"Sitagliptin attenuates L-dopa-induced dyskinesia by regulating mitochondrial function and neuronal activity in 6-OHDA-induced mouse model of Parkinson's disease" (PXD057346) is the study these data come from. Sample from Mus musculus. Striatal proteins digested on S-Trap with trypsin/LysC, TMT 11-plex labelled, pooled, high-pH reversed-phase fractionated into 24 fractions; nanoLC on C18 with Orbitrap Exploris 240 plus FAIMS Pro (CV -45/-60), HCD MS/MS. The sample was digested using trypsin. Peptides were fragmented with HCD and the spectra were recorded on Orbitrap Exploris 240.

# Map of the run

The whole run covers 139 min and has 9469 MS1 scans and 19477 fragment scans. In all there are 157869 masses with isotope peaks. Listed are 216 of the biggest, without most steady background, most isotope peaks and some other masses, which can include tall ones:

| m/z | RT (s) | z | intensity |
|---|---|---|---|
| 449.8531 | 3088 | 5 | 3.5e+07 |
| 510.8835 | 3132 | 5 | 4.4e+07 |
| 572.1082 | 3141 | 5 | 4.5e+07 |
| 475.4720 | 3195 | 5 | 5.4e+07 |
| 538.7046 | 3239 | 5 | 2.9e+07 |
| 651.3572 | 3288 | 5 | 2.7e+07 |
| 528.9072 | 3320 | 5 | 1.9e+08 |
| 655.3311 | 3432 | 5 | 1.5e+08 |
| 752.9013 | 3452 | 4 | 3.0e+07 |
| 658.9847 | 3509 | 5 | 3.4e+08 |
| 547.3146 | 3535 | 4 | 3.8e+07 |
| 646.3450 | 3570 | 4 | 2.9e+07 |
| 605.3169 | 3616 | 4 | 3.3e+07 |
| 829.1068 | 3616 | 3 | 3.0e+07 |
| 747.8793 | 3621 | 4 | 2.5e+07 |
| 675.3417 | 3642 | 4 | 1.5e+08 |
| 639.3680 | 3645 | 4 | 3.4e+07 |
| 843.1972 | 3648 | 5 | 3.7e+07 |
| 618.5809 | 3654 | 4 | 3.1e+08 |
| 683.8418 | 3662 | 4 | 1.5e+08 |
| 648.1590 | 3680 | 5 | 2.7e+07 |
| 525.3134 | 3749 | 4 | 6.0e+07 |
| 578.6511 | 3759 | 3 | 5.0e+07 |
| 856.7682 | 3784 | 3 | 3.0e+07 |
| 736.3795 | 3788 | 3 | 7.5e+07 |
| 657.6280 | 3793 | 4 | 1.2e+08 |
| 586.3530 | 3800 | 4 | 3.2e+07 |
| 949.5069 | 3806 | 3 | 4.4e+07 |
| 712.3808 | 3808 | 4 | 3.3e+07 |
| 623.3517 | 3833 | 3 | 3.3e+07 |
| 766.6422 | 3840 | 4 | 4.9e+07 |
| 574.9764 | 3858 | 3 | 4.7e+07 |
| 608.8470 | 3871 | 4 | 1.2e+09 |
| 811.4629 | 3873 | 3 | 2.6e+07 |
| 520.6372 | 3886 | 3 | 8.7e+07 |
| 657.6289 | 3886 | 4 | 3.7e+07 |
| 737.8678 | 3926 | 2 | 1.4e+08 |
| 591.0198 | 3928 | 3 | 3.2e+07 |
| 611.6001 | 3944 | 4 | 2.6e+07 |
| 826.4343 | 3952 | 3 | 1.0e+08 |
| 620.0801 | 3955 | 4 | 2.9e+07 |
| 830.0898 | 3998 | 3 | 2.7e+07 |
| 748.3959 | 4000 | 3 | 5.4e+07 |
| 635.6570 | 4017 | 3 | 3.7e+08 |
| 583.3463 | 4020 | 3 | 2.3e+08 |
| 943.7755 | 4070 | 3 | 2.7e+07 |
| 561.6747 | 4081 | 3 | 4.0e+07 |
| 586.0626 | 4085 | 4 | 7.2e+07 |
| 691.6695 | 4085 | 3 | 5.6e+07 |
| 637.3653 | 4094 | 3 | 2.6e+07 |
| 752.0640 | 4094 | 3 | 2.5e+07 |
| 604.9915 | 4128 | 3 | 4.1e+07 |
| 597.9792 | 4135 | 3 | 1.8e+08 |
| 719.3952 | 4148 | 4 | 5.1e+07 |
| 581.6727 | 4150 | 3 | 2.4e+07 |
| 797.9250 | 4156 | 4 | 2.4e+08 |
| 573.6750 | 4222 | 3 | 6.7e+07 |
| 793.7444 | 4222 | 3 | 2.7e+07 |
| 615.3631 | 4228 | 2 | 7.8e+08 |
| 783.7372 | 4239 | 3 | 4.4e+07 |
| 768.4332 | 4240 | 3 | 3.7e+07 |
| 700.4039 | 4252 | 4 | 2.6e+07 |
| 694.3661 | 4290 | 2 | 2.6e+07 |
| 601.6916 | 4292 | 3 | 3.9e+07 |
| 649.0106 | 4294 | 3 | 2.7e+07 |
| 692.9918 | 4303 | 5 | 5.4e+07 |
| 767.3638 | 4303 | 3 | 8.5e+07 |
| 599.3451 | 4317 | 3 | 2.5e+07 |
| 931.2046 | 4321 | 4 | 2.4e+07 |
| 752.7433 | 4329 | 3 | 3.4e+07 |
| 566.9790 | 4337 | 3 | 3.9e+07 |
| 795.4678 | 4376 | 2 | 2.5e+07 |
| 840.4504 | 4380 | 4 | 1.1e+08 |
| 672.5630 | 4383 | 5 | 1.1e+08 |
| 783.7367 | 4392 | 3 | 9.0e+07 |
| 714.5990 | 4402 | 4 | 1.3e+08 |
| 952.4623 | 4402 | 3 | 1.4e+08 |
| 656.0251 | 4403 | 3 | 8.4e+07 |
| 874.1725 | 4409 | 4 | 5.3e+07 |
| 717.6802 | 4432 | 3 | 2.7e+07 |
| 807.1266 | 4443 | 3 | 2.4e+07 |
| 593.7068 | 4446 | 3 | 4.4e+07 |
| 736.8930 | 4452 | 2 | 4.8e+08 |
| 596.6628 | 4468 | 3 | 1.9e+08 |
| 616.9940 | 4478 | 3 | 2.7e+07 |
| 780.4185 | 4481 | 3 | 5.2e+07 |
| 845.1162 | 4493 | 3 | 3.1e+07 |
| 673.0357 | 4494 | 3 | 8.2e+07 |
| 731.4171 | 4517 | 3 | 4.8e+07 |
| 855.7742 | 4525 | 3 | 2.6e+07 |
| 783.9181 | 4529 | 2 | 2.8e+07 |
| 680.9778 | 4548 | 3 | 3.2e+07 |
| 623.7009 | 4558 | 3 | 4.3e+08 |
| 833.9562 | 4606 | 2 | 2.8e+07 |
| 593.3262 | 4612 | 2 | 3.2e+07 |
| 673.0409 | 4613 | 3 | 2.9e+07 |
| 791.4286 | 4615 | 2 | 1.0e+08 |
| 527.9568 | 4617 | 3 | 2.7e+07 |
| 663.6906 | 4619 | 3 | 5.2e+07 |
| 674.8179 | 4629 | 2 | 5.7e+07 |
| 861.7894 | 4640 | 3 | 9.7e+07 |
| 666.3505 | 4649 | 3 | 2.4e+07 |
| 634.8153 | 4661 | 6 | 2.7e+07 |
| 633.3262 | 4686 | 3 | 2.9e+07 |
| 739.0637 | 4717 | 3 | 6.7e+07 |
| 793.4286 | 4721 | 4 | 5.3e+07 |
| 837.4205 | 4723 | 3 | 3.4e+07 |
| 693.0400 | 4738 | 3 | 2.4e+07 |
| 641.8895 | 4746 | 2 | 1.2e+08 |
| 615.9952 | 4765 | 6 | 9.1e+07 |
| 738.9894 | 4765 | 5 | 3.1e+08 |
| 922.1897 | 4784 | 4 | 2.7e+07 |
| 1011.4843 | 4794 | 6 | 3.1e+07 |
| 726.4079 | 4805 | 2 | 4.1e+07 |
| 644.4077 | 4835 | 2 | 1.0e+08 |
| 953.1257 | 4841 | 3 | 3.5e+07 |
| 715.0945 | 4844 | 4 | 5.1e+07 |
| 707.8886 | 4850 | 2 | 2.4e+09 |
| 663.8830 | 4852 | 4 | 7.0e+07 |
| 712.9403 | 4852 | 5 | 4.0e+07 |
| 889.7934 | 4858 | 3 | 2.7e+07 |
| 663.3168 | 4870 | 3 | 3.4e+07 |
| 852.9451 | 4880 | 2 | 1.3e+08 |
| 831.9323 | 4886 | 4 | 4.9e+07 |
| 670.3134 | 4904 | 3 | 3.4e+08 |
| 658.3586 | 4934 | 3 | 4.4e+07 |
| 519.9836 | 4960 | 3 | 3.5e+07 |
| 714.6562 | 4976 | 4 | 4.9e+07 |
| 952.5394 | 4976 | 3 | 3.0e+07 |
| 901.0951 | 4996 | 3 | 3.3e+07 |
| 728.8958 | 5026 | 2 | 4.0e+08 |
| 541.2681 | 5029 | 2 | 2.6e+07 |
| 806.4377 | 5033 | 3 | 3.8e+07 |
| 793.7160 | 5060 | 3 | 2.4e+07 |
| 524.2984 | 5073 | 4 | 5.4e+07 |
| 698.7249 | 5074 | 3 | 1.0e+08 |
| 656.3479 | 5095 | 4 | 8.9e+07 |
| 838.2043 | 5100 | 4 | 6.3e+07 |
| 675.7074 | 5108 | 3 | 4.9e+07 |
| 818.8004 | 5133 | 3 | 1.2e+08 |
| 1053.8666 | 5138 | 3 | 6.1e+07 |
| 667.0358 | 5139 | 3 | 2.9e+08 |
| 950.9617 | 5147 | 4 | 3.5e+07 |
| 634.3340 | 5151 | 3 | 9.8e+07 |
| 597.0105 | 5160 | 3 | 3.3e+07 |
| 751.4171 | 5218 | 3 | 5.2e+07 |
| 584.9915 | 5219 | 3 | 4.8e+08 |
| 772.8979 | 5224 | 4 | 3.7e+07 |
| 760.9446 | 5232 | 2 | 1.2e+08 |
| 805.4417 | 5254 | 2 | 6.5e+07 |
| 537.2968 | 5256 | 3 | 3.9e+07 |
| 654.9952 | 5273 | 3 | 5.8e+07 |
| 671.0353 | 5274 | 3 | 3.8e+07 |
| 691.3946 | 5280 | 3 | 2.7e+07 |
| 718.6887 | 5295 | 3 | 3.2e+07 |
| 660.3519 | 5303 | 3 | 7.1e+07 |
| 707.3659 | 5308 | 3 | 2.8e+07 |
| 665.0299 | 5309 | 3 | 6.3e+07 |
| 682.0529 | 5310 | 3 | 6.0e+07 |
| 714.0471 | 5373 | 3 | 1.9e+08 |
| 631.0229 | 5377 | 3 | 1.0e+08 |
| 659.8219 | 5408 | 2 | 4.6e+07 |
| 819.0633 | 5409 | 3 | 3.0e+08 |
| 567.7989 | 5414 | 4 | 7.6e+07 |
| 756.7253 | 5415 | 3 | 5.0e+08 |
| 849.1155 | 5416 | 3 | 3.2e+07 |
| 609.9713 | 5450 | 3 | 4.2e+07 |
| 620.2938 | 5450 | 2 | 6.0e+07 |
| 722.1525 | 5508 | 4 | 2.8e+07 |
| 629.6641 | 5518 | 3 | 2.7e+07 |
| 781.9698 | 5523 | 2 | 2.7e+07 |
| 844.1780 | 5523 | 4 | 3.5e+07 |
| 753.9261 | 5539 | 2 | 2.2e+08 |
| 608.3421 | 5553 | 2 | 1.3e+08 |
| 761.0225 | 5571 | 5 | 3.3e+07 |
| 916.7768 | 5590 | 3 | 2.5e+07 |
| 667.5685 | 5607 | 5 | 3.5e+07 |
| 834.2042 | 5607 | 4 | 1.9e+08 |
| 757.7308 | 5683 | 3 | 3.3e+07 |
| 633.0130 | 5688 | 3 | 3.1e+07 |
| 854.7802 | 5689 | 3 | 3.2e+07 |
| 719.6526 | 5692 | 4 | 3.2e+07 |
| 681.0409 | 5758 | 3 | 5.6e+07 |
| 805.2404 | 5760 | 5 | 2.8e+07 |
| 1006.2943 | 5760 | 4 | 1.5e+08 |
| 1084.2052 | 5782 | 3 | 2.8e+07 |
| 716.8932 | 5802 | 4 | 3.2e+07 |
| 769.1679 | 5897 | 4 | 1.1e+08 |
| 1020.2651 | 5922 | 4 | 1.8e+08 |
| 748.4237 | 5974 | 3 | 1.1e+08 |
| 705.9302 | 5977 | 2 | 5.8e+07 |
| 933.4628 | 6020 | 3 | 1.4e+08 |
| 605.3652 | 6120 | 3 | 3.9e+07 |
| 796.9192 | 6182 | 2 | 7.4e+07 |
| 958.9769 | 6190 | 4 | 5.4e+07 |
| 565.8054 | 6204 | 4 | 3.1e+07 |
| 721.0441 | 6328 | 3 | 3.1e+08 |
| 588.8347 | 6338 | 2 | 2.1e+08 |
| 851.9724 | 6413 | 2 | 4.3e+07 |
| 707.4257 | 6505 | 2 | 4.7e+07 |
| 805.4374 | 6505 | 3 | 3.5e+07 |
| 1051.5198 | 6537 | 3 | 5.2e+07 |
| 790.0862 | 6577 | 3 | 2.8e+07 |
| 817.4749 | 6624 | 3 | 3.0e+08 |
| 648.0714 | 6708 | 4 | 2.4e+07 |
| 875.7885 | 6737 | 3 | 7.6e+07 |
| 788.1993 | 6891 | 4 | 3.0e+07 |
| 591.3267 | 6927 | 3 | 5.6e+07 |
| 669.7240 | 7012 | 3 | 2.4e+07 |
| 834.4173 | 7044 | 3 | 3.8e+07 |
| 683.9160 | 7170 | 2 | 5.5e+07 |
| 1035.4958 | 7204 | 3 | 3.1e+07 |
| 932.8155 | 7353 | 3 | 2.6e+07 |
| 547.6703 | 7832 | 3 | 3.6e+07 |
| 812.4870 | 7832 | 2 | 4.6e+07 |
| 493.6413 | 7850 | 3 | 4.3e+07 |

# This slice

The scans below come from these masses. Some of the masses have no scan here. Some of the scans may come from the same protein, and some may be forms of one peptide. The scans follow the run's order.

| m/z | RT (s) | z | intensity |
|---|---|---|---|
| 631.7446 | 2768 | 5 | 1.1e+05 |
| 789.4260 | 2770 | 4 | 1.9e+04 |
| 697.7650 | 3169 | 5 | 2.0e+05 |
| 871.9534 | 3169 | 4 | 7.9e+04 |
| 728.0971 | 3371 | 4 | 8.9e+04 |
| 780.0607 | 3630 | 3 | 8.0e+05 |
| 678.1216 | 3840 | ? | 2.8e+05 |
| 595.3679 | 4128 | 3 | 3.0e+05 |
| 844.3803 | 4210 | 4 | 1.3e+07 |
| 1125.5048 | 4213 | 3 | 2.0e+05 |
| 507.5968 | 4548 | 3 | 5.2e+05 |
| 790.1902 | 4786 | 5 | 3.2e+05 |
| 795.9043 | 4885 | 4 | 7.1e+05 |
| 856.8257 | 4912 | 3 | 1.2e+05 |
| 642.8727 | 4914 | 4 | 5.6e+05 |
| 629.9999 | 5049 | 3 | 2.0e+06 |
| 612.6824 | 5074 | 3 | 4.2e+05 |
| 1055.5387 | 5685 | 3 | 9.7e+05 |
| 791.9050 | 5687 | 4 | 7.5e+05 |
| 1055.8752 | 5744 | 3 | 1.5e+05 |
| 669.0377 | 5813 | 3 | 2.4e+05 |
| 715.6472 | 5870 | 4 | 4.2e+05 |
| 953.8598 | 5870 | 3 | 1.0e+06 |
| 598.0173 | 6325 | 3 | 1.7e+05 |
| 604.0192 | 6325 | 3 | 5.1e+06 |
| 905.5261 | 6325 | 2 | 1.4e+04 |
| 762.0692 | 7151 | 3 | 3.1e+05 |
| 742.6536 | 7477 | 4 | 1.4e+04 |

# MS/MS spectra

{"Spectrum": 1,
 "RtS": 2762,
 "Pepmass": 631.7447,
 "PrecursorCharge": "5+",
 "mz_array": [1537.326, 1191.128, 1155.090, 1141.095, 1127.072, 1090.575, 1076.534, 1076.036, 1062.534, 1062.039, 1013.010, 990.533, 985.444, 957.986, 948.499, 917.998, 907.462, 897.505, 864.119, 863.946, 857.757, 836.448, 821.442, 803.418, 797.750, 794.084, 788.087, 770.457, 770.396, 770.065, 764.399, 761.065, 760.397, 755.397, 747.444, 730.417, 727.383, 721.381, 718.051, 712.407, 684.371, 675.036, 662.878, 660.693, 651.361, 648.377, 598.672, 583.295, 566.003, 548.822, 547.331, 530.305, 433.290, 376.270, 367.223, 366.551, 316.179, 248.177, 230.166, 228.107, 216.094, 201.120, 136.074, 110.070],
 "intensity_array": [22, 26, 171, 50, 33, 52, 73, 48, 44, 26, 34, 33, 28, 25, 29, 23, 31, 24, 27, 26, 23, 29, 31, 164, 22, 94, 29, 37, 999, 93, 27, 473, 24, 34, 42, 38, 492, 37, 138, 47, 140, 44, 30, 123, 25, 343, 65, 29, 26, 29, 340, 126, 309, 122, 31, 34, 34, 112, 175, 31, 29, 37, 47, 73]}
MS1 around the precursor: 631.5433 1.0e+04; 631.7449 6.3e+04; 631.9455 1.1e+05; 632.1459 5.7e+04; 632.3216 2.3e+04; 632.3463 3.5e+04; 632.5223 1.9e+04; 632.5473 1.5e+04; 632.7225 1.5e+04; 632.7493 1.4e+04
Leading candidate: (+229.16)-HSEGVK(+229.16)VEVVRDGEAEEVVTNGK(+229.16)
Assignment confidence: secure
Source protein: Protein-arginine deiminase type-2 (Padi2, Q08642)
Fragment annotation: 110.070 Imm-H; 201.120 internal-VT; 216.094 internal-TN; 230.166 whole tag; 316.179 y4-NH3^2; 367.223 b1; 376.270 y1; 433.290 y2; 530.305 y3-NH3; 547.331 y3; 548.822 b6^2; 583.295 b3; 598.672 b12^3; 648.377 y4; 660.693 b14^3; 662.878 b8^2; 684.371 b15^3; 712.407 b9^2; 727.383 b16^3; 730.417 y5-NH3; 747.444 y5; 770.396 b17^3; 803.418 b18^3; 836.448 b19^3; 897.505 b12^2; 907.462 y15-NH3^2; 990.533 b14^2; 1090.575 b16^2; 1155.090 b17^2

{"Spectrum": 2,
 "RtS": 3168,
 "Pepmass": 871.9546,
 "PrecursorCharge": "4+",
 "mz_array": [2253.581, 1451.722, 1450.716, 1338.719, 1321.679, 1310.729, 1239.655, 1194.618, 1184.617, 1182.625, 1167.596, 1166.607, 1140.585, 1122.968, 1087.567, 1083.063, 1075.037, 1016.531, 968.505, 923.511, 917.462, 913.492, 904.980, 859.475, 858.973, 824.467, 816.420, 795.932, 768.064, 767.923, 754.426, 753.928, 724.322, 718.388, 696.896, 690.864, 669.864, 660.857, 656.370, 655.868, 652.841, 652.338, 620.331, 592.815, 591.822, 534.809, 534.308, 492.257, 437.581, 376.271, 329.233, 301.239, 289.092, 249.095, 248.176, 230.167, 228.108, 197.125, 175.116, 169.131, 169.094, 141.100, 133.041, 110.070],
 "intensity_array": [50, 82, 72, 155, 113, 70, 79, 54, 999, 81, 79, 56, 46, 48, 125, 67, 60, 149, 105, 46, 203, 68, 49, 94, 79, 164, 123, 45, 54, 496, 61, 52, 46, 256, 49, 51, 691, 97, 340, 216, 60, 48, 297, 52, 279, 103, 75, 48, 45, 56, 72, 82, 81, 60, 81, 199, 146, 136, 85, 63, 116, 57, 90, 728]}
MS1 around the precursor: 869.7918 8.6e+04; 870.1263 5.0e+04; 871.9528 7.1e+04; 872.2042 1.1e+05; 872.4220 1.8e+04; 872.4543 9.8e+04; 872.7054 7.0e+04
Leading candidate: (+229.16)-VHK(+229.16)EDDGVPVIC(+57.02)QVEHPAVTGNLQTQR
Assignment confidence: secure
Source protein: Cell adhesion molecule 1 (Cadm1, Q8R5M8)
Fragment annotation: 110.070 Imm-H; 133.041 Imm-C(cam); 141.100 internal-PA-CO; 169.094 internal-PA; 169.131 internal-VP-CO; 175.116 y1; 197.125 internal-VP; 230.167 whole tag; 289.092 internal-C(+57.02)Q; 301.239 a1; 329.233 b1; 534.308 b5^2; 591.822 b6^2; 592.815 y11^2; 620.331 b7^2; 652.338 y12-H2O^2; 652.841 y12-H2O^2 13C; 660.857 b8-H2O^2; 669.864 b8^2; 718.388 b9^2; 767.923 b10^2; 816.420 y7; 824.467 b11^2; 917.462 y8; 968.505 b13^2; 1016.531 y9; 1087.567 y10; 1166.607 y11-H2O; 1167.596 y11-NH3; 1182.625 b6; 1184.617 y11; 1239.655 b7; 1310.729 a8; 1321.679 y12; 1338.719 b8; 1450.716 y13; 1451.722 y13 13C

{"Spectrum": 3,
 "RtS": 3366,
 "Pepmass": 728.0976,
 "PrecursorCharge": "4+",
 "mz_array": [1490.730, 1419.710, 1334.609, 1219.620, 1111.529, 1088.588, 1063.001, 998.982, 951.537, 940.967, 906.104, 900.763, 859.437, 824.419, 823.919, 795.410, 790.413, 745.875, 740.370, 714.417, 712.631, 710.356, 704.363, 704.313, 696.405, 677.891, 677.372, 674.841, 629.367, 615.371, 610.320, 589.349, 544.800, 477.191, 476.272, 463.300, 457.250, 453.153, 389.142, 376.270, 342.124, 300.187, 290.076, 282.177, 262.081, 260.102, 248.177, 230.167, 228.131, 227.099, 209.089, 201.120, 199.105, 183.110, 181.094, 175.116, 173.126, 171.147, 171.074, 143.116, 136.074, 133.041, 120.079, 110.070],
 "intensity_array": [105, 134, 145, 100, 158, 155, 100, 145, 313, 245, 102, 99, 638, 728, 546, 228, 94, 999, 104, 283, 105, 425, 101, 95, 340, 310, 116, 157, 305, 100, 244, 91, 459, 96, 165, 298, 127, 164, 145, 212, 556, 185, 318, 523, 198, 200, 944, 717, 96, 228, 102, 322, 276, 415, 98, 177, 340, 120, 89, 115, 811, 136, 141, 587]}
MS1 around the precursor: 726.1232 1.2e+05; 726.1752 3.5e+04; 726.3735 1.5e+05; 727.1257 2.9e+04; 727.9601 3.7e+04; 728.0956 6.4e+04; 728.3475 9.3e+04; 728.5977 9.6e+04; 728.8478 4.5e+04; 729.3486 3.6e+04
Leading candidate: unidentified

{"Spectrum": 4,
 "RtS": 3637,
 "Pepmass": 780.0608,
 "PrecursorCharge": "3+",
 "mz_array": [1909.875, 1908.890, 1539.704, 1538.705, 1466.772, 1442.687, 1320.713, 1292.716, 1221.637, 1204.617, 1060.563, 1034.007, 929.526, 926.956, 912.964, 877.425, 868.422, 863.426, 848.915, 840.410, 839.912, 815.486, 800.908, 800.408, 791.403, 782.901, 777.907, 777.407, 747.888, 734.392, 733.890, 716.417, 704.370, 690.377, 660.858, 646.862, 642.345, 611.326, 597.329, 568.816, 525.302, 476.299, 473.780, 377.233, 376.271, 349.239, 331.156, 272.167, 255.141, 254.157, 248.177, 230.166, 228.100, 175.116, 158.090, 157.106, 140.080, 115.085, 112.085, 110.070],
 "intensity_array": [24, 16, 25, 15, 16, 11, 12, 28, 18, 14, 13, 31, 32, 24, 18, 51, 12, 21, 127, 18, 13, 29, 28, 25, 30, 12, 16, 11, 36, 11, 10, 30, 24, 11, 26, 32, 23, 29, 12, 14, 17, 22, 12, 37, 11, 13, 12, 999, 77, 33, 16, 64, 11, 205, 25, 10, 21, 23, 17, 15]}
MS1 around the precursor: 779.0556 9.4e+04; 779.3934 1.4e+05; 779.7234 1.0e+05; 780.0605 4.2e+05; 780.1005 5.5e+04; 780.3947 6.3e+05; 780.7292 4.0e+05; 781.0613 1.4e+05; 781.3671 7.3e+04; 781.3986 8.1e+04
Leading candidate: (+229.16)-FVTRVNMSGVSSSN(+0.98)GVVDPR
Assignment confidence: secure
Source protein: Ubiquitin-conjugating enzyme E2 variant 1 (Ube2v1, Q9CZY3)
Fragment annotation: 112.085 Imm-R-NH3; 157.106 y1-H2O; 158.090 y1-NH3; 175.116 y1; 230.166 whole tag; 254.157 y2-H2O; 255.141 y2-NH3; 272.167 y2; 331.156 internal-SGVS; 349.239 a1; 377.233 b1; 473.780 b6^2; 476.299 b2; 611.326 b9^2; 642.345 y6; 660.858 b10^2; 704.370 b11^2; 716.417 b4-NH3; 747.888 b12^2; 791.403 b13^2; 815.486 b5-NH3; 839.912 b14-H2O^2; 840.410 b14-NH3^2; 848.915 b14^2; 868.422 b15-H2O^2; 877.425 b15^2; 926.956 b16^2; 929.526 b6-NH3; 1034.007 b18^2; 1060.563 b7-NH3; 1204.617 b9-NH3; 1221.637 b9; 1292.716 a10; 1320.713 b10

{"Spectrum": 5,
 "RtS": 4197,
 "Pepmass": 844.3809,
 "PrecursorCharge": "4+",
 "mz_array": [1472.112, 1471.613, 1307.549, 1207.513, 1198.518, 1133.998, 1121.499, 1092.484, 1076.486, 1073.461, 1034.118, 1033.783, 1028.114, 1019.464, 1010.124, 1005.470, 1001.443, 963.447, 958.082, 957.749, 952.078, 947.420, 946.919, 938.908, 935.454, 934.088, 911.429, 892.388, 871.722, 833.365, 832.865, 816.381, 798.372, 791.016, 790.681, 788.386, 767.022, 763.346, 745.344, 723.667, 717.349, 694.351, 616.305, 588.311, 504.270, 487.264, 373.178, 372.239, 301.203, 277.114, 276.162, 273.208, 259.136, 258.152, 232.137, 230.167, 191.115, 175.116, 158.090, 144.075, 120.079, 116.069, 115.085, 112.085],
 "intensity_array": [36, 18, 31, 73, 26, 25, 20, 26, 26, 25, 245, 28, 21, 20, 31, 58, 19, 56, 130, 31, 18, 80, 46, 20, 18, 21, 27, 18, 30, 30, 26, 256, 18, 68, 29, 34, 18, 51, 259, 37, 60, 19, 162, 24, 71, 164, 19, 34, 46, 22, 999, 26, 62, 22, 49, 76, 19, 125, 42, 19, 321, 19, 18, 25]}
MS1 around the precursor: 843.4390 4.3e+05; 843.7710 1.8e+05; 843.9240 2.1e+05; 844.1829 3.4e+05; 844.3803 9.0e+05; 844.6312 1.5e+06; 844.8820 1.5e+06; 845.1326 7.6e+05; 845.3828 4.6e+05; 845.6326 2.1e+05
Leading candidate: (+229.16)-AADEEAFEDNSEEYIRRDLEGSDIDTR
Assignment confidence: secure
Source protein: Exportin-2 (Cse1l, Q9ERK4)
Fragment annotation: 112.085 Imm-R-NH3; 120.079 Imm-F; 158.090 y1-NH3; 175.116 y1; 230.167 whole tag; 258.152 y2-H2O; 259.136 y2-NH3; 273.208 a1; 276.162 y2; 277.114 internal-FE; 301.203 b1; 372.239 b2; 373.178 y3-H2O; 487.264 b3; 504.270 y4; 588.311 a4; 616.305 b4; 717.349 a5; 745.344 b5; 763.346 y7; 788.386 a6; 790.681 b18^3; 791.016 b18^3 13C; 798.372 b6-H2O; 816.381 b6; 892.388 y8; 935.454 a7; 957.749 b23^3; 963.447 b7; 1005.470 y9; 1033.783 b25^3; 1092.484 b8; 1207.513 b9

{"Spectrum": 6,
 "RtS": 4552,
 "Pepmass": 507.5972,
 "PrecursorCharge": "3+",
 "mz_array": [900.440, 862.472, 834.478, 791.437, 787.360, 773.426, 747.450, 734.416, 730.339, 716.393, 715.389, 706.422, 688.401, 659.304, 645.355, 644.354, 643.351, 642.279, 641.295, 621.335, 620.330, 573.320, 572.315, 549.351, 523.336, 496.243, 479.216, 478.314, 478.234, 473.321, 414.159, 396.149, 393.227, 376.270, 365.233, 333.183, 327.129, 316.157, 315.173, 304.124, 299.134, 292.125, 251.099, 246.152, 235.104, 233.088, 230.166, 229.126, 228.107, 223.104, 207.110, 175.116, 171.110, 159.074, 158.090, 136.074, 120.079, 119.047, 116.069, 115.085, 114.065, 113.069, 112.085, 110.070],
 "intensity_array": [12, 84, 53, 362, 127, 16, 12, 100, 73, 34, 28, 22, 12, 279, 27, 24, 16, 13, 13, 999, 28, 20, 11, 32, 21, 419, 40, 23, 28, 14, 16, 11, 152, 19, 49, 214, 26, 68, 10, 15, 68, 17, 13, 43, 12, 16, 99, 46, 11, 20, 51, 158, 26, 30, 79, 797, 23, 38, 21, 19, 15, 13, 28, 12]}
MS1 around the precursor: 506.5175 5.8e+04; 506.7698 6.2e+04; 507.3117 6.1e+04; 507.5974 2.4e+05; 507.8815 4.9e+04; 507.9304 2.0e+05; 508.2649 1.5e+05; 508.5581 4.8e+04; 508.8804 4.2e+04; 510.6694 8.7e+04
Leading candidate: (+229.16)-YLDLGAYYSAR
Assignment confidence: secure
Source protein: NADH dehydrogenase [ubiquinone] 1 beta subcomplex subunit 10 (Ndufb10, Q9DCS9)
Fragment annotation: 112.085 Imm-R-NH3; 136.074 Imm-Y; 158.090 y1-NH3; 159.074 internal-SA; 171.110 internal-LG; 175.116 y1; 207.110 internal-AY-CO; 223.104 internal-YS-CO; 229.126 y2-NH3; 230.166 whole tag; 233.088 internal-YS-H2O; 235.104 internal-AY; 246.152 y2; 251.099 internal-YS; 292.125 internal-GAY; 299.134 internal-YY-CO; 315.173 y3-H2O; 316.157 y3-NH3; 327.129 internal-YY; 333.183 y3; 365.233 a1; 393.227 b1; 396.149 internal-YYS-H2O; 414.159 internal-YYS; 478.234 y4-H2O; 478.314 a2; 479.216 y4-NH3; 496.243 y4; 621.335 b3; 641.295 y5-H2O; 642.279 y5-NH3; 659.304 y5; 706.422 a4; 730.339 y6; 734.416 b4; 773.426 b5-H2O; 787.360 y7; 791.437 b5; 834.478 a6; 862.472 b6; 900.440 y8

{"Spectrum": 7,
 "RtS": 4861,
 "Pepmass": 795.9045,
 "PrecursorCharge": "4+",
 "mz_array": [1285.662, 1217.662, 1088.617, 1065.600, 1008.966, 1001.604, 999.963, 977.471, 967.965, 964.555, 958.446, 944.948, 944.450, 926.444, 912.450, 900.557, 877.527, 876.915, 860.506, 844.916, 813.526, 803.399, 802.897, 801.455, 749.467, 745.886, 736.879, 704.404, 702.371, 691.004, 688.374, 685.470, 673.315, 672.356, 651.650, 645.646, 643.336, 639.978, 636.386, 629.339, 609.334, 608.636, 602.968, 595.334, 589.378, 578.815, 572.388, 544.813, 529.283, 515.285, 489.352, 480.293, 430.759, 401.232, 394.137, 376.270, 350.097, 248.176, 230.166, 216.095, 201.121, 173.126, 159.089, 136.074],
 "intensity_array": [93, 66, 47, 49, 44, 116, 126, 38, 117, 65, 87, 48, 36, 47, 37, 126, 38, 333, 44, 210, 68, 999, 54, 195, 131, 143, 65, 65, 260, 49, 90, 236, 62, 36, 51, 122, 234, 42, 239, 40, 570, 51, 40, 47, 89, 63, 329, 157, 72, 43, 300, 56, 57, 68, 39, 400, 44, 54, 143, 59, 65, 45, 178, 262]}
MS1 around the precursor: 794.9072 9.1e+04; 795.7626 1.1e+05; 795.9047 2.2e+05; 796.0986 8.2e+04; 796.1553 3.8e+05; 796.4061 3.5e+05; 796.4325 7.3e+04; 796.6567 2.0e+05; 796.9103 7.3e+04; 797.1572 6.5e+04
Leading candidate: (+229.16)-GK(+229.16)SEVEEWSDM(+15.99)YTVTSQLM(+15.99)LK(+229.16)
Assignment confidence: secure
Source protein: Cell adhesion molecule 1 (Cadm1, Q8R5M8)
Fragment annotation: 136.074 Imm-Y; 159.089 Imm-W; 173.126 internal-TV-CO; 201.121 internal-TV; 216.095 internal-SQ; 230.166 whole tag; 350.097 internal-SDM(+15.99); 376.270 y1; 430.759 b4^2; 480.293 b5^2; 489.352 y2; 544.813 b6^2; 572.388 y3-CH4SO; 609.334 b7^2; 636.386 y3; 685.470 y4-CH4SO; 702.371 b8^2; 736.879 b9-H2O^2; 745.886 b9^2; 749.467 y4; 803.399 b10^2; 813.526 y5-CH4SO; 860.506 b4; 876.915 b11^2; 877.527 y5; 900.557 y6-CH4SO; 958.446 b12^2; 964.555 y6; 999.963 b13-H2O^2; 1001.604 y7-CH4SO; 1008.966 b13^2; 1065.600 y7; 1088.617 b6; 1217.662 b7

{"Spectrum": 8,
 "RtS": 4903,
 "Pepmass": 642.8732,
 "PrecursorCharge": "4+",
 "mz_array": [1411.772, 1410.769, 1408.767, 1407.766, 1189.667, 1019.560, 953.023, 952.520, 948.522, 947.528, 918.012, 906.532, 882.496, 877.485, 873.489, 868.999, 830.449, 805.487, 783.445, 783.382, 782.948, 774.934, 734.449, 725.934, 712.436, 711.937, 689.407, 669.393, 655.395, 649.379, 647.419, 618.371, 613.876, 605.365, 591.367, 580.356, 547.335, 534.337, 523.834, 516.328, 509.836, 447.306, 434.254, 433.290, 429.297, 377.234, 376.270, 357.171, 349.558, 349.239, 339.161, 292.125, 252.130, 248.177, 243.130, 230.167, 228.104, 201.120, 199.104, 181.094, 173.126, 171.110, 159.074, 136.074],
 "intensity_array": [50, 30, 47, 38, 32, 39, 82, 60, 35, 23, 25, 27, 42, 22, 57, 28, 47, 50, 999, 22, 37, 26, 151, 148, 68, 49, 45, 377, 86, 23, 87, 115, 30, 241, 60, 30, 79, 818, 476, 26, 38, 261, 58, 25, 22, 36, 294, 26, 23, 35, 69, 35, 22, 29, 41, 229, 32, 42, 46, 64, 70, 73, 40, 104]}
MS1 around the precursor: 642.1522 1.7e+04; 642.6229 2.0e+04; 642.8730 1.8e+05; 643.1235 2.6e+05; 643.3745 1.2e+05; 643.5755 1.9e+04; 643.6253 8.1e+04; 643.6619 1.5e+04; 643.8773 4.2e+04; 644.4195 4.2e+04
Leading candidate: (+229.16)-FGIAAK(+229.16)YQLDPTASISAK(+229.16)
Assignment confidence: secure
Source protein: Non-selective voltage-gated ion channel VDAC2 (Vdac2, Q60930)
Fragment annotation: 136.074 Imm-Y; 159.074 internal-AS; 171.110 internal-GI; 173.126 internal-SI-CO; 181.094 internal-PT-H2O; 199.104 internal-PT; 201.120 internal-SI; 230.167 whole tag; 292.125 internal-YQ; 349.239 a1; 357.171 internal-QLD; 376.270 y1; 377.234 b1; 429.297 y2-H2O; 434.254 b2; 447.306 y2; 516.328 y3-H2O; 523.834 b6^2; 534.337 y3; 547.335 b3; 605.365 b7^2; 618.371 b4; 647.419 y4; 649.379 internal-K(+229.16)YQ; 669.393 b8^2; 689.407 b5; 725.934 b9^2; 734.449 y5; 774.934 b10-NH3^2; 783.445 b10^2; 805.487 y6; 873.489 b12-H2O^2; 882.496 b12^2; 906.532 y7; 918.012 b13^2; 952.520 b14-H2O^2; 953.023 b14-NH3^2

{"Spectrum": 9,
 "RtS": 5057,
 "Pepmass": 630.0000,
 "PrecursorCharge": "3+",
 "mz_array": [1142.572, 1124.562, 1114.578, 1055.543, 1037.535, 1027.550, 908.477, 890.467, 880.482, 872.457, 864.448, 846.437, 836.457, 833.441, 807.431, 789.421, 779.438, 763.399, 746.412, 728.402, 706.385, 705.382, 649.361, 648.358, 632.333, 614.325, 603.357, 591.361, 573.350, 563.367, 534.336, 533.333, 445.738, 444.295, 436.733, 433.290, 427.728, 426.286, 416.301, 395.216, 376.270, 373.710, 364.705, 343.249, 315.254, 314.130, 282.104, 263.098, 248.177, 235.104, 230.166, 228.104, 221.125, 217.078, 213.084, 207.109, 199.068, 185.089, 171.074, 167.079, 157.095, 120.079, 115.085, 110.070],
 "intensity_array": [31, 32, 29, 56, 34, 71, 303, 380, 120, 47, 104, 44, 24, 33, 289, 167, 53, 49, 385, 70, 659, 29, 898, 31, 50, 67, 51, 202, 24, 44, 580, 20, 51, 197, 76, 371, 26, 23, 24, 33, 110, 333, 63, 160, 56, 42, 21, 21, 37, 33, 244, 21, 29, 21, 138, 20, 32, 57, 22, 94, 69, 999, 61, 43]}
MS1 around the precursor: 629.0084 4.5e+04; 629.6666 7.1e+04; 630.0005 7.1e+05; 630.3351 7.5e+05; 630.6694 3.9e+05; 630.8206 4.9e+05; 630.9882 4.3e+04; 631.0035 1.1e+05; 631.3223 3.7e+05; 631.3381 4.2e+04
Leading candidate: (+229.16)-LTFDTTFSPN(+0.98)TGK(+229.16)
Assignment confidence: secure
Source protein: Non-selective voltage-gated ion channel VDAC2 (Vdac2, Q60930)
Fragment annotation: 120.079 Imm-F; 157.095 internal-SP-CO; 167.079 internal-SP-H2O; 185.089 internal-SP; 199.068 internal-DT-H2O; 207.109 internal-FS-CO; 213.084 internal-PN(+0.98); 217.078 internal-DT; 230.166 whole tag; 235.104 internal-FS; 263.098 internal-FD; 314.130 internal-PN(+0.98)T; 315.254 a1; 343.249 b1; 364.705 y5-H2O^2; 373.710 y5^2; 376.270 y1; 416.301 a2; 426.286 b2-H2O; 433.290 y2; 444.295 b2; 534.336 y3; 563.367 a3; 573.350 b3-H2O; 591.361 b3; 632.333 y4-NH3; 649.361 y4; 706.385 b4; 728.402 y5-H2O; 746.412 y5; 779.438 a5; 789.421 b5-H2O; 807.431 b5; 833.441 y6; 880.482 a6; 890.467 b6-H2O; 908.477 b6; 1027.550 a7; 1037.535 b7-H2O; 1055.543 b7; 1114.578 a8; 1124.562 b8-H2O; 1142.572 b8

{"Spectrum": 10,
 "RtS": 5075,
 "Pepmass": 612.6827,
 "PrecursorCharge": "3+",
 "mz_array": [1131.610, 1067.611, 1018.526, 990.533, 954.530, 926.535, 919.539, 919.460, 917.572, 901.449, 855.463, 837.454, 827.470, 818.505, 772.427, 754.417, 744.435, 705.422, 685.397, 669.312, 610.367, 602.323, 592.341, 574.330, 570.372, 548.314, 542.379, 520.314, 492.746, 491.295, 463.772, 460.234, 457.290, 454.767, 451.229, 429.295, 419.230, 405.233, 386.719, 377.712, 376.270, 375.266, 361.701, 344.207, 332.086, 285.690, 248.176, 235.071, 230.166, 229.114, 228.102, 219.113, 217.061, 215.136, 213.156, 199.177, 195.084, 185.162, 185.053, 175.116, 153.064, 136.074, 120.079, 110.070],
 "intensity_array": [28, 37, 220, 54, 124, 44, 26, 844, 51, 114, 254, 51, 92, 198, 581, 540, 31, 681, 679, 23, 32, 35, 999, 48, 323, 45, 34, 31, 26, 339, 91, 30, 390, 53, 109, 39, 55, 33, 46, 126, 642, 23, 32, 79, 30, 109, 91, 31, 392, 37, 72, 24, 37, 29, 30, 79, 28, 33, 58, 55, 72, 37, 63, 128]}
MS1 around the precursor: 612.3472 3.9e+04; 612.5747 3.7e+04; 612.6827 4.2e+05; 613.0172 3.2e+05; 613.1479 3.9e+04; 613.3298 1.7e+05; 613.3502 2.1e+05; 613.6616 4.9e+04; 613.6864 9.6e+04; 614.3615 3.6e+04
Leading candidate: (+229.16)-NLLDSM(+15.99)VLITDK(+229.16)
Assignment confidence: secure
Source protein: Glypican-1 (Gpc1, Q9QZF2)
Fragment annotation: 185.162 internal-VL-CO; 213.156 internal-VL; 215.136 internal-IT; 217.061 internal-SM(+15.99)-H2O; 229.114 internal-LD; 230.166 whole tag; 235.071 internal-SM(+15.99); 344.207 b1; 376.270 y1; 429.295 a2; 457.290 b2; 491.295 y2; 542.379 a3; 570.372 b3; 574.330 y3-H2O; 592.341 y3; 685.397 b4; 705.422 y4; 744.435 a5; 754.417 b5-H2O; 772.427 b5; 818.505 y5; 855.463 b6-CH4SO; 901.449 b6-H2O; 917.572 y6; 919.460 b6; 954.530 b7-CH4SO; 990.533 a7; 1018.526 b7; 1067.611 b8-CH4SO; 1131.610 b8

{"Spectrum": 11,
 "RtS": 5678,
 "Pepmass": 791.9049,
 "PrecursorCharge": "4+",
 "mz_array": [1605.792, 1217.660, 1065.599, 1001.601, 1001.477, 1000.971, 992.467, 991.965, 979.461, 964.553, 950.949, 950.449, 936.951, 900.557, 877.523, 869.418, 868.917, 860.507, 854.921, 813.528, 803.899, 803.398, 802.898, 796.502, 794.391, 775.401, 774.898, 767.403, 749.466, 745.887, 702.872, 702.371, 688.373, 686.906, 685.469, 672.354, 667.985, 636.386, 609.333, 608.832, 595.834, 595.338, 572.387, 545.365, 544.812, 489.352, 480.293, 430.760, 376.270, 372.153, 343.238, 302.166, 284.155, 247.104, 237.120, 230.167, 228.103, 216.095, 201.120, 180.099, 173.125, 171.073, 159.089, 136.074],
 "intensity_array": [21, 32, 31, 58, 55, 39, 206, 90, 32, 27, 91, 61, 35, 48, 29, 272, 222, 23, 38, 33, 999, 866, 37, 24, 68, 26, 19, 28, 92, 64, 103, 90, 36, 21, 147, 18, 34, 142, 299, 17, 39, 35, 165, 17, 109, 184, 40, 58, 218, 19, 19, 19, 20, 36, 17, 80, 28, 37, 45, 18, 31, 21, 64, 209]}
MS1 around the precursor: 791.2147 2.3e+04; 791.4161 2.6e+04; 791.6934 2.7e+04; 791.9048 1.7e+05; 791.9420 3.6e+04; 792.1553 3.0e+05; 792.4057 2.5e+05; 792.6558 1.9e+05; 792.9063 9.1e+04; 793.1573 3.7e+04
Relative to scan 7, the neutral mass is about 16.00 Da lighter. Shared peaks include that scan's b10^2, y1, y2, y3, y4, y5, y6 and y7. Moved by the same mass, divided by the ion's charge: that scan's b11^2 to 868.917, b12^2 to 950.449, b13^2 to 1000.971.
Leading candidate: (+229.16)-GK(+229.16)SEVEEWSDMYTVTSQLM(+15.99)LK(+229.16)
Assignment confidence: secure
Source protein: Cell adhesion molecule 1 (Cadm1, Q8R5M8)
Fragment annotation: 136.074 Imm-Y; 159.089 Imm-W; 173.125 internal-TV-CO; 201.120 internal-TV; 216.095 internal-SQ; 230.167 whole tag; 284.155 internal-TVT-H2O; 302.166 internal-TVT; 376.270 y1; 430.760 b4^2; 480.293 b5^2; 489.352 y2; 544.812 b6^2; 572.387 y3-CH4SO; 609.333 b7^2; 636.386 y3; 685.469 y4-CH4SO; 702.371 b8^2; 702.872 b8^2 13C; 745.887 b9^2; 749.466 y4; 794.391 b10-H2O^2; 803.398 b10^2; 803.899 b10^2 13C; 813.528 y5-CH4SO; 860.507 b4; 868.917 b11^2; 869.418 b11^2 13C; 877.523 y5; 900.557 y6-CH4SO; 950.449 b12^2; 950.949 b12^2 13C; 964.553 y6; 991.965 b13-H2O^2; 992.467 b13-NH3^2; 1000.971 b13^2; 1001.477 b13^2 13C; 1001.601 y7-CH4SO; 1065.599 y7; 1217.660 b7; 1605.792 b10

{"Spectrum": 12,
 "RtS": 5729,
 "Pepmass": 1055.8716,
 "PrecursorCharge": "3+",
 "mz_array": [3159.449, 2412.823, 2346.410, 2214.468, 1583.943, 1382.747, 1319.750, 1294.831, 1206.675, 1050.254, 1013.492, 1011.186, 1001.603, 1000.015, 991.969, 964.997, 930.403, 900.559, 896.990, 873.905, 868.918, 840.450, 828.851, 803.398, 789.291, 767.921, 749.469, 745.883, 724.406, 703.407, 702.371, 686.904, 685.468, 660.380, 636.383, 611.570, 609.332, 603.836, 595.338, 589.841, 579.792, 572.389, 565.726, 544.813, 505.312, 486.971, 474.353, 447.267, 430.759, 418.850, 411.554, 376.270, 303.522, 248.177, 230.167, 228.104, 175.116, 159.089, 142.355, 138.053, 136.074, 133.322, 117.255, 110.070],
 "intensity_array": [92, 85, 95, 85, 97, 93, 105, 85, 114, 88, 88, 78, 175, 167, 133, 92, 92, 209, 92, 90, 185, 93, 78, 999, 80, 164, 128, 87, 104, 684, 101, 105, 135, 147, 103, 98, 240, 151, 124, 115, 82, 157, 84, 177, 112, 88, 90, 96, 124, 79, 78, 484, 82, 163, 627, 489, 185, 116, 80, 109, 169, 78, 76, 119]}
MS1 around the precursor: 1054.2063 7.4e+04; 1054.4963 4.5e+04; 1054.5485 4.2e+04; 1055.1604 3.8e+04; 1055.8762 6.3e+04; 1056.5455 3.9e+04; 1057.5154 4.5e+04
Leading candidate: (+229.16)-GK(+229.16)SEVEEWSDMYTVTSQLM(+15.99)LK(+229.16) at M+1
Assignment confidence: probable
Source protein: Cell adhesion molecule 1 (Cadm1, Q8R5M8)
Fragment annotation: 136.074 Imm-Y; 159.089 Imm-W; 230.167 whole tag; 376.270 y1; 430.759 b4^2; 544.813 b6^2; 572.389 y3-CH4SO; 609.332 b7^2; 636.383 y3; 685.468 y4-CH4SO; 702.371 b8^2; 745.883 b9^2; 749.469 y4; 803.398 b10^2; 868.918 b11^2; 900.559 y6-CH4SO; 991.969 b13-H2O^2; 1001.603 y7-CH4SO

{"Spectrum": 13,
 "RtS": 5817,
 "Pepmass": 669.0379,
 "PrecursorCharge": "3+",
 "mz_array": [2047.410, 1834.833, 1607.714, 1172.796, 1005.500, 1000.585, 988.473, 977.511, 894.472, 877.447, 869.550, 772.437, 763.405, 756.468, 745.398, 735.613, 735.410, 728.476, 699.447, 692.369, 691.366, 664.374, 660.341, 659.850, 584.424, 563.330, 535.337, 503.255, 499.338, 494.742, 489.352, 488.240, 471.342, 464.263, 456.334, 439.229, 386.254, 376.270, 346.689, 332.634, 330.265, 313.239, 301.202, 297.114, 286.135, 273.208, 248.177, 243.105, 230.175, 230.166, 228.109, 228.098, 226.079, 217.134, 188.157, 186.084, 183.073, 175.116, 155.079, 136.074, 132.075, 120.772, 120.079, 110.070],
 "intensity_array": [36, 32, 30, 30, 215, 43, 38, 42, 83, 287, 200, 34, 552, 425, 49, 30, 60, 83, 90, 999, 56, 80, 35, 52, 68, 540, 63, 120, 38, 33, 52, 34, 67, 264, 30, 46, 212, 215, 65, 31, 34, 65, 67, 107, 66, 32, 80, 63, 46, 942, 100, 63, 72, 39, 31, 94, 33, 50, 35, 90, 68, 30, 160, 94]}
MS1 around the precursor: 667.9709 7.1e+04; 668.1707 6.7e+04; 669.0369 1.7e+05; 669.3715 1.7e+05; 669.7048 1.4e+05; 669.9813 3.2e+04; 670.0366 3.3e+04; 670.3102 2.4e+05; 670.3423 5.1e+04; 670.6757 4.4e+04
Leading candidate: (+229.16)-AYVEANQMLGD(-18.01)LIK(+229.16)
Assignment confidence: uncertain
Source protein: Pyruvate carboxylase, mitochondrial (Pc, Q05920), if the peptide is right
Fragment annotation: 136.074 Imm-Y; 186.084 internal-AN; 230.166 whole tag; 243.105 internal-NQ; 273.208 a1; 301.202 b1; 376.270 y1; 464.263 b2; 471.342 y2-H2O; 489.352 y2; 535.337 a3; 563.330 b3; 584.424 y3-H2O; 664.374 a4; 692.369 b4; 699.447 y4; 735.410 a5; 745.398 b5-H2O; 756.468 y5; 763.405 b5; 869.550 y6; 877.447 b6; 977.511 a7; 988.473 b7-NH3; 1000.585 y7; 1005.500 b7

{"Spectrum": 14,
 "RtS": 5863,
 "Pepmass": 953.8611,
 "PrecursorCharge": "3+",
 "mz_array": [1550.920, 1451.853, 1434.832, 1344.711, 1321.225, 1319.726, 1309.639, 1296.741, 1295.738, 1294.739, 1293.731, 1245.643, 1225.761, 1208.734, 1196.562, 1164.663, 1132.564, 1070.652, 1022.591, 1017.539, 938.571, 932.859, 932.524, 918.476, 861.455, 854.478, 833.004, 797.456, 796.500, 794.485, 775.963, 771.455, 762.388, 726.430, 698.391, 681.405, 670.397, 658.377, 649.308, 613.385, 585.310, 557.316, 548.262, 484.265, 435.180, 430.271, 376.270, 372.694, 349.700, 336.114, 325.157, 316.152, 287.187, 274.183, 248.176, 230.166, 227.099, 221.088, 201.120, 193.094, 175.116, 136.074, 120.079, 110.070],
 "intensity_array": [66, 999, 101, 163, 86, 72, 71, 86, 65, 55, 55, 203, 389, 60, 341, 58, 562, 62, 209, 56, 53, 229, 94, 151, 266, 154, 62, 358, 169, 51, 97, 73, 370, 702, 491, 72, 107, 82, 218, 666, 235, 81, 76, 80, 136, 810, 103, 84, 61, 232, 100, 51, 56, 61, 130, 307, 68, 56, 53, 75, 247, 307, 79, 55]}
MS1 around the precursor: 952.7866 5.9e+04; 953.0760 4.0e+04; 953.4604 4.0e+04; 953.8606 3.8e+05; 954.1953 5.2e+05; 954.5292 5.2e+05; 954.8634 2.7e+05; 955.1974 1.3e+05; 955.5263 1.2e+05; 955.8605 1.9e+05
Leading candidate: (+229.16)-GM(+15.99)NTLVGYDLVPEPK(+229.16)IIDAALR
Assignment confidence: secure
Source protein: Cytochrome c oxidase subunit 5A, mitochondrial (Cox5a, P12787)
Fragment annotation: 136.074 Imm-Y; 175.116 y1; 193.094 internal-GY-CO; 221.088 internal-GY; 227.099 internal-PE; 230.166 whole tag; 287.187 b1; 336.114 internal-GYD; 430.271 y4; 435.180 internal-VGYD; 484.265 b3-CH4SO; 548.262 b3; 585.310 b4-CH4SO; 613.385 y9^2; 649.308 b4; 658.377 y6; 681.405 internal-PEPK(+229.16); 698.391 b5-CH4SO; 726.430 y11^2; 762.388 b5; 771.455 y7; 775.963 y12^2; 794.485 internal-PEPK(+229.16)I; 796.500 internal-PK(+229.16)IID; 797.456 b6-CH4SO; 854.478 b7-CH4SO; 861.455 b6; 918.476 b7; 932.524 precursor-CH4SO^3; 932.859 precursor-CH4SO^3 13C; 1017.539 b8-CH4SO; 1132.564 b9-CH4SO; 1196.562 b9; 1208.734 y9-NH3; 1225.761 y9; 1245.643 b10-CH4SO; 1309.639 b10; 1344.711 b11-CH4SO; 1434.832 y11-NH3; 1451.853 y11; 1550.920 y12

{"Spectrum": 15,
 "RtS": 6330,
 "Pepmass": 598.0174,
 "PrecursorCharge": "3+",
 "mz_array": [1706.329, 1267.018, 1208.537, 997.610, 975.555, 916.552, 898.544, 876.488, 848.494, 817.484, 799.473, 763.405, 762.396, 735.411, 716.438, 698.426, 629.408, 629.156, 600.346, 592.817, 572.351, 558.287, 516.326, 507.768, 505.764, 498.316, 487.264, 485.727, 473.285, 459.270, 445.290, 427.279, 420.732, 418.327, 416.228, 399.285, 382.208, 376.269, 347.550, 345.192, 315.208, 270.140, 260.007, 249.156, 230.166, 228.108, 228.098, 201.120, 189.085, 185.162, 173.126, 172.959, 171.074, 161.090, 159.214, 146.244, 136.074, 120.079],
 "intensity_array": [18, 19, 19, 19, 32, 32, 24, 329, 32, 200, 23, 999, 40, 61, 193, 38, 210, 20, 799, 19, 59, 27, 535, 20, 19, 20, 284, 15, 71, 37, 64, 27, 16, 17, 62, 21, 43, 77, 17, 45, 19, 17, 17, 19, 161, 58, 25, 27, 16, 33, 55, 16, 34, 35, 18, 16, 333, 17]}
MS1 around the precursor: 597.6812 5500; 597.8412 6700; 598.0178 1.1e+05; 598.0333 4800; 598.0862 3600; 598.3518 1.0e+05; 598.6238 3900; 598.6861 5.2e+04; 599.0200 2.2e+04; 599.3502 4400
Leading candidate: (+229.16)-DAAIYLVTSLAS(-18.01)K(+229.16)
Assignment confidence: probable
Source protein: Exportin-2 (Cse1l, Q9ERK4)
Fragment annotation: 136.074 Imm-Y; 161.090 internal-TS-CO; 171.074 internal-TS-H2O; 173.126 internal-VT-CO; 189.085 internal-TS; 201.120 internal-VT; 230.166 whole tag; 315.208 y4^2; 345.192 b1; 376.269 y1; 416.228 b2; 427.279 y2-H2O; 445.290 y2; 459.270 a3; 487.264 b3; 498.316 y3-H2O; 516.326 y3; 572.351 a4; 600.346 b4; 629.408 y4; 698.426 y5-H2O; 716.438 y5; 735.411 a5; 763.405 b5; 799.473 y6-H2O; 817.484 y6; 848.494 a6; 876.488 b6; 898.544 y7-H2O; 916.552 y7; 975.555 b7

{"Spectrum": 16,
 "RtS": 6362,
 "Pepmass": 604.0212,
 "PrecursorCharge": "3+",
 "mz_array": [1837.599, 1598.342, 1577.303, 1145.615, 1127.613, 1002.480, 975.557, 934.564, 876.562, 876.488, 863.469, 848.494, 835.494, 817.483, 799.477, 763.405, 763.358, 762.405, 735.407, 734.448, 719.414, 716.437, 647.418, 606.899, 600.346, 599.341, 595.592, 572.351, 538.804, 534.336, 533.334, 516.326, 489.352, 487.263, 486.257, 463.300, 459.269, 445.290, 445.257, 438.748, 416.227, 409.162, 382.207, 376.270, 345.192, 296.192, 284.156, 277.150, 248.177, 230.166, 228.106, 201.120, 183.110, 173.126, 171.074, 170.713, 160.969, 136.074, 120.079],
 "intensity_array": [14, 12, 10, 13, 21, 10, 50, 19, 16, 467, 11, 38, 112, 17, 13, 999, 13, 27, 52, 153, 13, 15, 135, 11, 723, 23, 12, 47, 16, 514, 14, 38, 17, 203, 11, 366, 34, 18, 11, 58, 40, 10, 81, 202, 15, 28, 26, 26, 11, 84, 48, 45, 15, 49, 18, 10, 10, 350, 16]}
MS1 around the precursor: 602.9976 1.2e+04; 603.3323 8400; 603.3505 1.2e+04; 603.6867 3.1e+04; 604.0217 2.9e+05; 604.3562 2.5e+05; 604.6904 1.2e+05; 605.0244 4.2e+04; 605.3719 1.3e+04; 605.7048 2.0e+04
Compared with scan 15, this peptide measures about 18.01 Da heavier. Recurring here: scan 15's b1, b2, b3, b4, b5, b6, b7 and y1. Moved by the same mass: scan 15's y2 to 463.300, y3 to 534.336, y4 to 647.418, y5 to 734.448, y6 to 835.494.
Leading candidate: (+229.16)-DAAIYLVTSLASK(+229.16)
Assignment confidence: secure
Source protein: Exportin-2 (Cse1l, Q9ERK4)
Fragment annotation: 136.074 Imm-Y; 173.126 internal-VT-CO; 183.110 internal-VT-H2O; 201.120 internal-VT; 230.166 whole tag; 277.150 internal-IY; 345.192 b1; 376.270 y1; 416.227 b2; 445.290 y2-H2O; 459.269 a3; 463.300 y2; 487.263 b3; 516.326 y3-H2O; 534.336 y3; 572.351 a4; 600.346 b4; 647.418 y4; 716.437 y5-H2O; 734.448 y5; 735.407 a5; 763.405 b5; 817.483 y6-H2O; 835.494 y6; 848.494 a6; 876.488 b6; 934.564 y7; 975.557 b7; 1145.615 b9-H2O

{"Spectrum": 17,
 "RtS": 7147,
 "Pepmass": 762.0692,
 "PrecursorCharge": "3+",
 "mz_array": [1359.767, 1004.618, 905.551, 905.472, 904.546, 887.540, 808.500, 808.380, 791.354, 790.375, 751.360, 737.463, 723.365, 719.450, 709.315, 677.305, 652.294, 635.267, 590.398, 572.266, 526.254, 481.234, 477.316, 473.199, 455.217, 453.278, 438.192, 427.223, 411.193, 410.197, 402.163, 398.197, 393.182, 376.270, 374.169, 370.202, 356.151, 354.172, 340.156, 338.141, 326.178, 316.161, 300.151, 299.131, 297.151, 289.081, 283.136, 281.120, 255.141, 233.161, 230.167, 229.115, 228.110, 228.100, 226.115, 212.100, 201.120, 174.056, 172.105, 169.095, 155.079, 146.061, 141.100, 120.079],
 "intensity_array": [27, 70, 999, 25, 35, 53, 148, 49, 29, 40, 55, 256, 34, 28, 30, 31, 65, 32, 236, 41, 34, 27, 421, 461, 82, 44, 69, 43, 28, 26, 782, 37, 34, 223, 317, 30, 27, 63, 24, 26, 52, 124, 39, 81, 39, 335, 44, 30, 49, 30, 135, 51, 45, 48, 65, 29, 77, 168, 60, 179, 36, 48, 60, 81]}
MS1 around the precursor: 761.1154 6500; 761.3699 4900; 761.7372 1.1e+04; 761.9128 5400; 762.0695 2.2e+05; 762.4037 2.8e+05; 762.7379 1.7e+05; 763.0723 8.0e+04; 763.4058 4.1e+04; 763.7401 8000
Leading candidate: (+42.01)-MDLAVGPGAAGPSNVPAFLTK(+229.16)
Assignment confidence: secure
Source protein: Heat shock factor protein 1 (Hsf1, P38532)
Fragment annotation: 120.079 Imm-F; 141.100 internal-PA-CO; 146.061 a1; 155.079 internal-GP; 169.095 internal-PA; 174.056 b1; 201.120 internal-DL-CO; 212.100 internal-GPG; 226.115 internal-PGA; 229.115 internal-DL; 230.167 whole tag; 281.120 internal-PSN-H2O; 283.136 internal-GPGA; 289.081 b2; 297.151 internal-PGAA; 299.131 internal-PSN; 300.151 internal-DLA; 316.161 internal-PAF; 354.172 internal-PGAAG; 356.151 internal-GPSN; 374.169 a3; 376.270 y1; 398.197 internal-PSNV; 402.163 b3; 453.278 y6^2; 473.199 b4; 477.316 y2; 572.266 b5; 590.398 y3; 719.450 y4-H2O; 737.463 y4; 808.500 y5; 887.540 y6-H2O; 905.551 y6; 1004.618 y7; 1359.767 y11

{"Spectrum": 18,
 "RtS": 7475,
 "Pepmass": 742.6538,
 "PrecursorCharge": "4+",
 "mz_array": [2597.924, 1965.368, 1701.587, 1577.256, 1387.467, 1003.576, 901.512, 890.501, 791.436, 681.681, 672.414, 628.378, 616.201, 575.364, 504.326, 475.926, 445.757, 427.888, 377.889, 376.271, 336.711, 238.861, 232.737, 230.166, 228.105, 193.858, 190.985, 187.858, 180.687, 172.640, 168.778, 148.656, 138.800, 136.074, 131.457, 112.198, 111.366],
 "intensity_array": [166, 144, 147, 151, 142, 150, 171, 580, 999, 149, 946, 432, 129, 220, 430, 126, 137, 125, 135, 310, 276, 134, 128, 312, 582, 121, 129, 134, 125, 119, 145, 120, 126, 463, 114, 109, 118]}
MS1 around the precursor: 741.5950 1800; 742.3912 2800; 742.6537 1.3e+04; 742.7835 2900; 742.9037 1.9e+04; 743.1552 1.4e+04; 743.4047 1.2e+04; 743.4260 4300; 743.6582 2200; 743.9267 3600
Leading candidate: (+229.16)-VEAVYVLGTQLWTDVYSAAPAGAK(+229.16)
Assignment confidence: probable
Source protein: Protein-arginine deiminase type-2 (Padi2, Q08642)
Fragment annotation: 136.074 Imm-Y; 230.166 whole tag; 336.711 y5^2; 376.271 y1; 504.326 y3; 575.364 y4; 628.378 b4; 672.414 y5; 791.436 b5; 890.501 b6; 901.512 y8

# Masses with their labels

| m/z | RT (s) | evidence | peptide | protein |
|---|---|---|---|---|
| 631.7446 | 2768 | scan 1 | (+229.16)-HSEGVK(+229.16)VEVVRDGEAEEVVTNGK(+229.16) | Padi2 |
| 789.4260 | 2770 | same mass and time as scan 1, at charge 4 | (+229.16)-HSEGVK(+229.16)VEVVRDGEAEEVVTNGK(+229.16) | Padi2 |
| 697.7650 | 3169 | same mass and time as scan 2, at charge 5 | (+229.16)-VHK(+229.16)EDDGVPVIC(+57.02)QVEHPAVTGNLQTQR | Cadm1 |
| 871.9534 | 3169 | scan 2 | (+229.16)-VHK(+229.16)EDDGVPVIC(+57.02)QVEHPAVTGNLQTQR | Cadm1 |
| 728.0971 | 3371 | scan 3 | no label | - |
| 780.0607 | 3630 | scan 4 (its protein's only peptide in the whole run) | (+229.16)-FVTRVNMSGVSSSN(+0.98)GVVDPR | Ube2v1 (rests on one peptide) |
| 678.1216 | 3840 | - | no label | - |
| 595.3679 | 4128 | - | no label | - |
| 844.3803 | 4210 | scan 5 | (+229.16)-AADEEAFEDNSEEYIRRDLEGSDIDTR | Cse1l |
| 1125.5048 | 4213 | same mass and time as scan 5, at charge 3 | (+229.16)-AADEEAFEDNSEEYIRRDLEGSDIDTR | Cse1l |
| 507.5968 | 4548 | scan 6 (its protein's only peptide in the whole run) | (+229.16)-YLDLGAYYSAR | Ndufb10 (rests on one peptide) |
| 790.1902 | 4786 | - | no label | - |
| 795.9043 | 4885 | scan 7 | (+229.16)-GK(+229.16)SEVEEWSDM(+15.99)YTVTSQLM(+15.99)LK(+229.16) | Cadm1 |
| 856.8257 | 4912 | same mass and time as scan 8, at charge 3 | (+229.16)-FGIAAK(+229.16)YQLDPTASISAK(+229.16) | Vdac2 |
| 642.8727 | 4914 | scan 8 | (+229.16)-FGIAAK(+229.16)YQLDPTASISAK(+229.16) | Vdac2 |
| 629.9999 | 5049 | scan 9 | (+229.16)-LTFDTTFSPN(+0.98)TGK(+229.16) | Vdac2 |
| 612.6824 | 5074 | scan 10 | (+229.16)-NLLDSM(+15.99)VLITDK(+229.16) | Gpc1 |
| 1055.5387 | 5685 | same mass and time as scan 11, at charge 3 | (+229.16)-GK(+229.16)SEVEEWSDMYTVTSQLM(+15.99)LK(+229.16) | Cadm1 |
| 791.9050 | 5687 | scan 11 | (+229.16)-GK(+229.16)SEVEEWSDMYTVTSQLM(+15.99)LK(+229.16) | Cadm1 |
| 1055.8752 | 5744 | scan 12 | (+229.16)-GK(+229.16)SEVEEWSDMYTVTSQLM(+15.99)LK(+229.16) at M+1 | Cadm1 |
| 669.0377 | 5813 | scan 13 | (+229.16)-AYVEANQMLGD(-18.01)LIK(+229.16) (uncertain) | Pc, if the peptide is right |
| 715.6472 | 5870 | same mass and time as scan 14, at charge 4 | (+229.16)-GM(+15.99)NTLVGYDLVPEPK(+229.16)IIDAALR | Cox5a |
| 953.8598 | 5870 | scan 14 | (+229.16)-GM(+15.99)NTLVGYDLVPEPK(+229.16)IIDAALR | Cox5a |
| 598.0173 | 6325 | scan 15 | (+229.16)-DAAIYLVTSLAS(-18.01)K(+229.16) | Cse1l |
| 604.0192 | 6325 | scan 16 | (+229.16)-DAAIYLVTSLASK(+229.16) | Cse1l |
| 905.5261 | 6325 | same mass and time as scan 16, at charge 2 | (+229.16)-DAAIYLVTSLASK(+229.16) | Cse1l |
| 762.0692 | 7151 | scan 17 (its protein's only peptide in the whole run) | (+42.01)-MDLAVGPGAAGPSNVPAFLTK(+229.16) | Hsf1 (rests on one peptide) |
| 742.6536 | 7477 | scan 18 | (+229.16)-VEAVYVLGTQLWTDVYSAAPAGAK(+229.16) | Padi2 |

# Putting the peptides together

- Scans 1 and 18: 2 peptides of Protein-arginine deiminase type-2 (Padi2, Q08642). These scans cover residues 23-46 and 52-74 of its 673 residues.
- Scans 2, 7, 11 and 12: 2 peptides of Cell adhesion molecule 1 (Cadm1, Q8R5M8). These scans cover residues 191-238 of its 456 residues.
- Scans 5, 15 and 16: 2 peptides of Exportin-2 (Cse1l, Q9ERK4). These scans cover residues 356-382 and 428-440 of its 971 residues.
- Scans 8 and 9: 2 peptides of Non-selective voltage-gated ion channel VDAC2 (Vdac2, Q60930). These scans cover residues 109-121 and 231-248 of its 295 residues.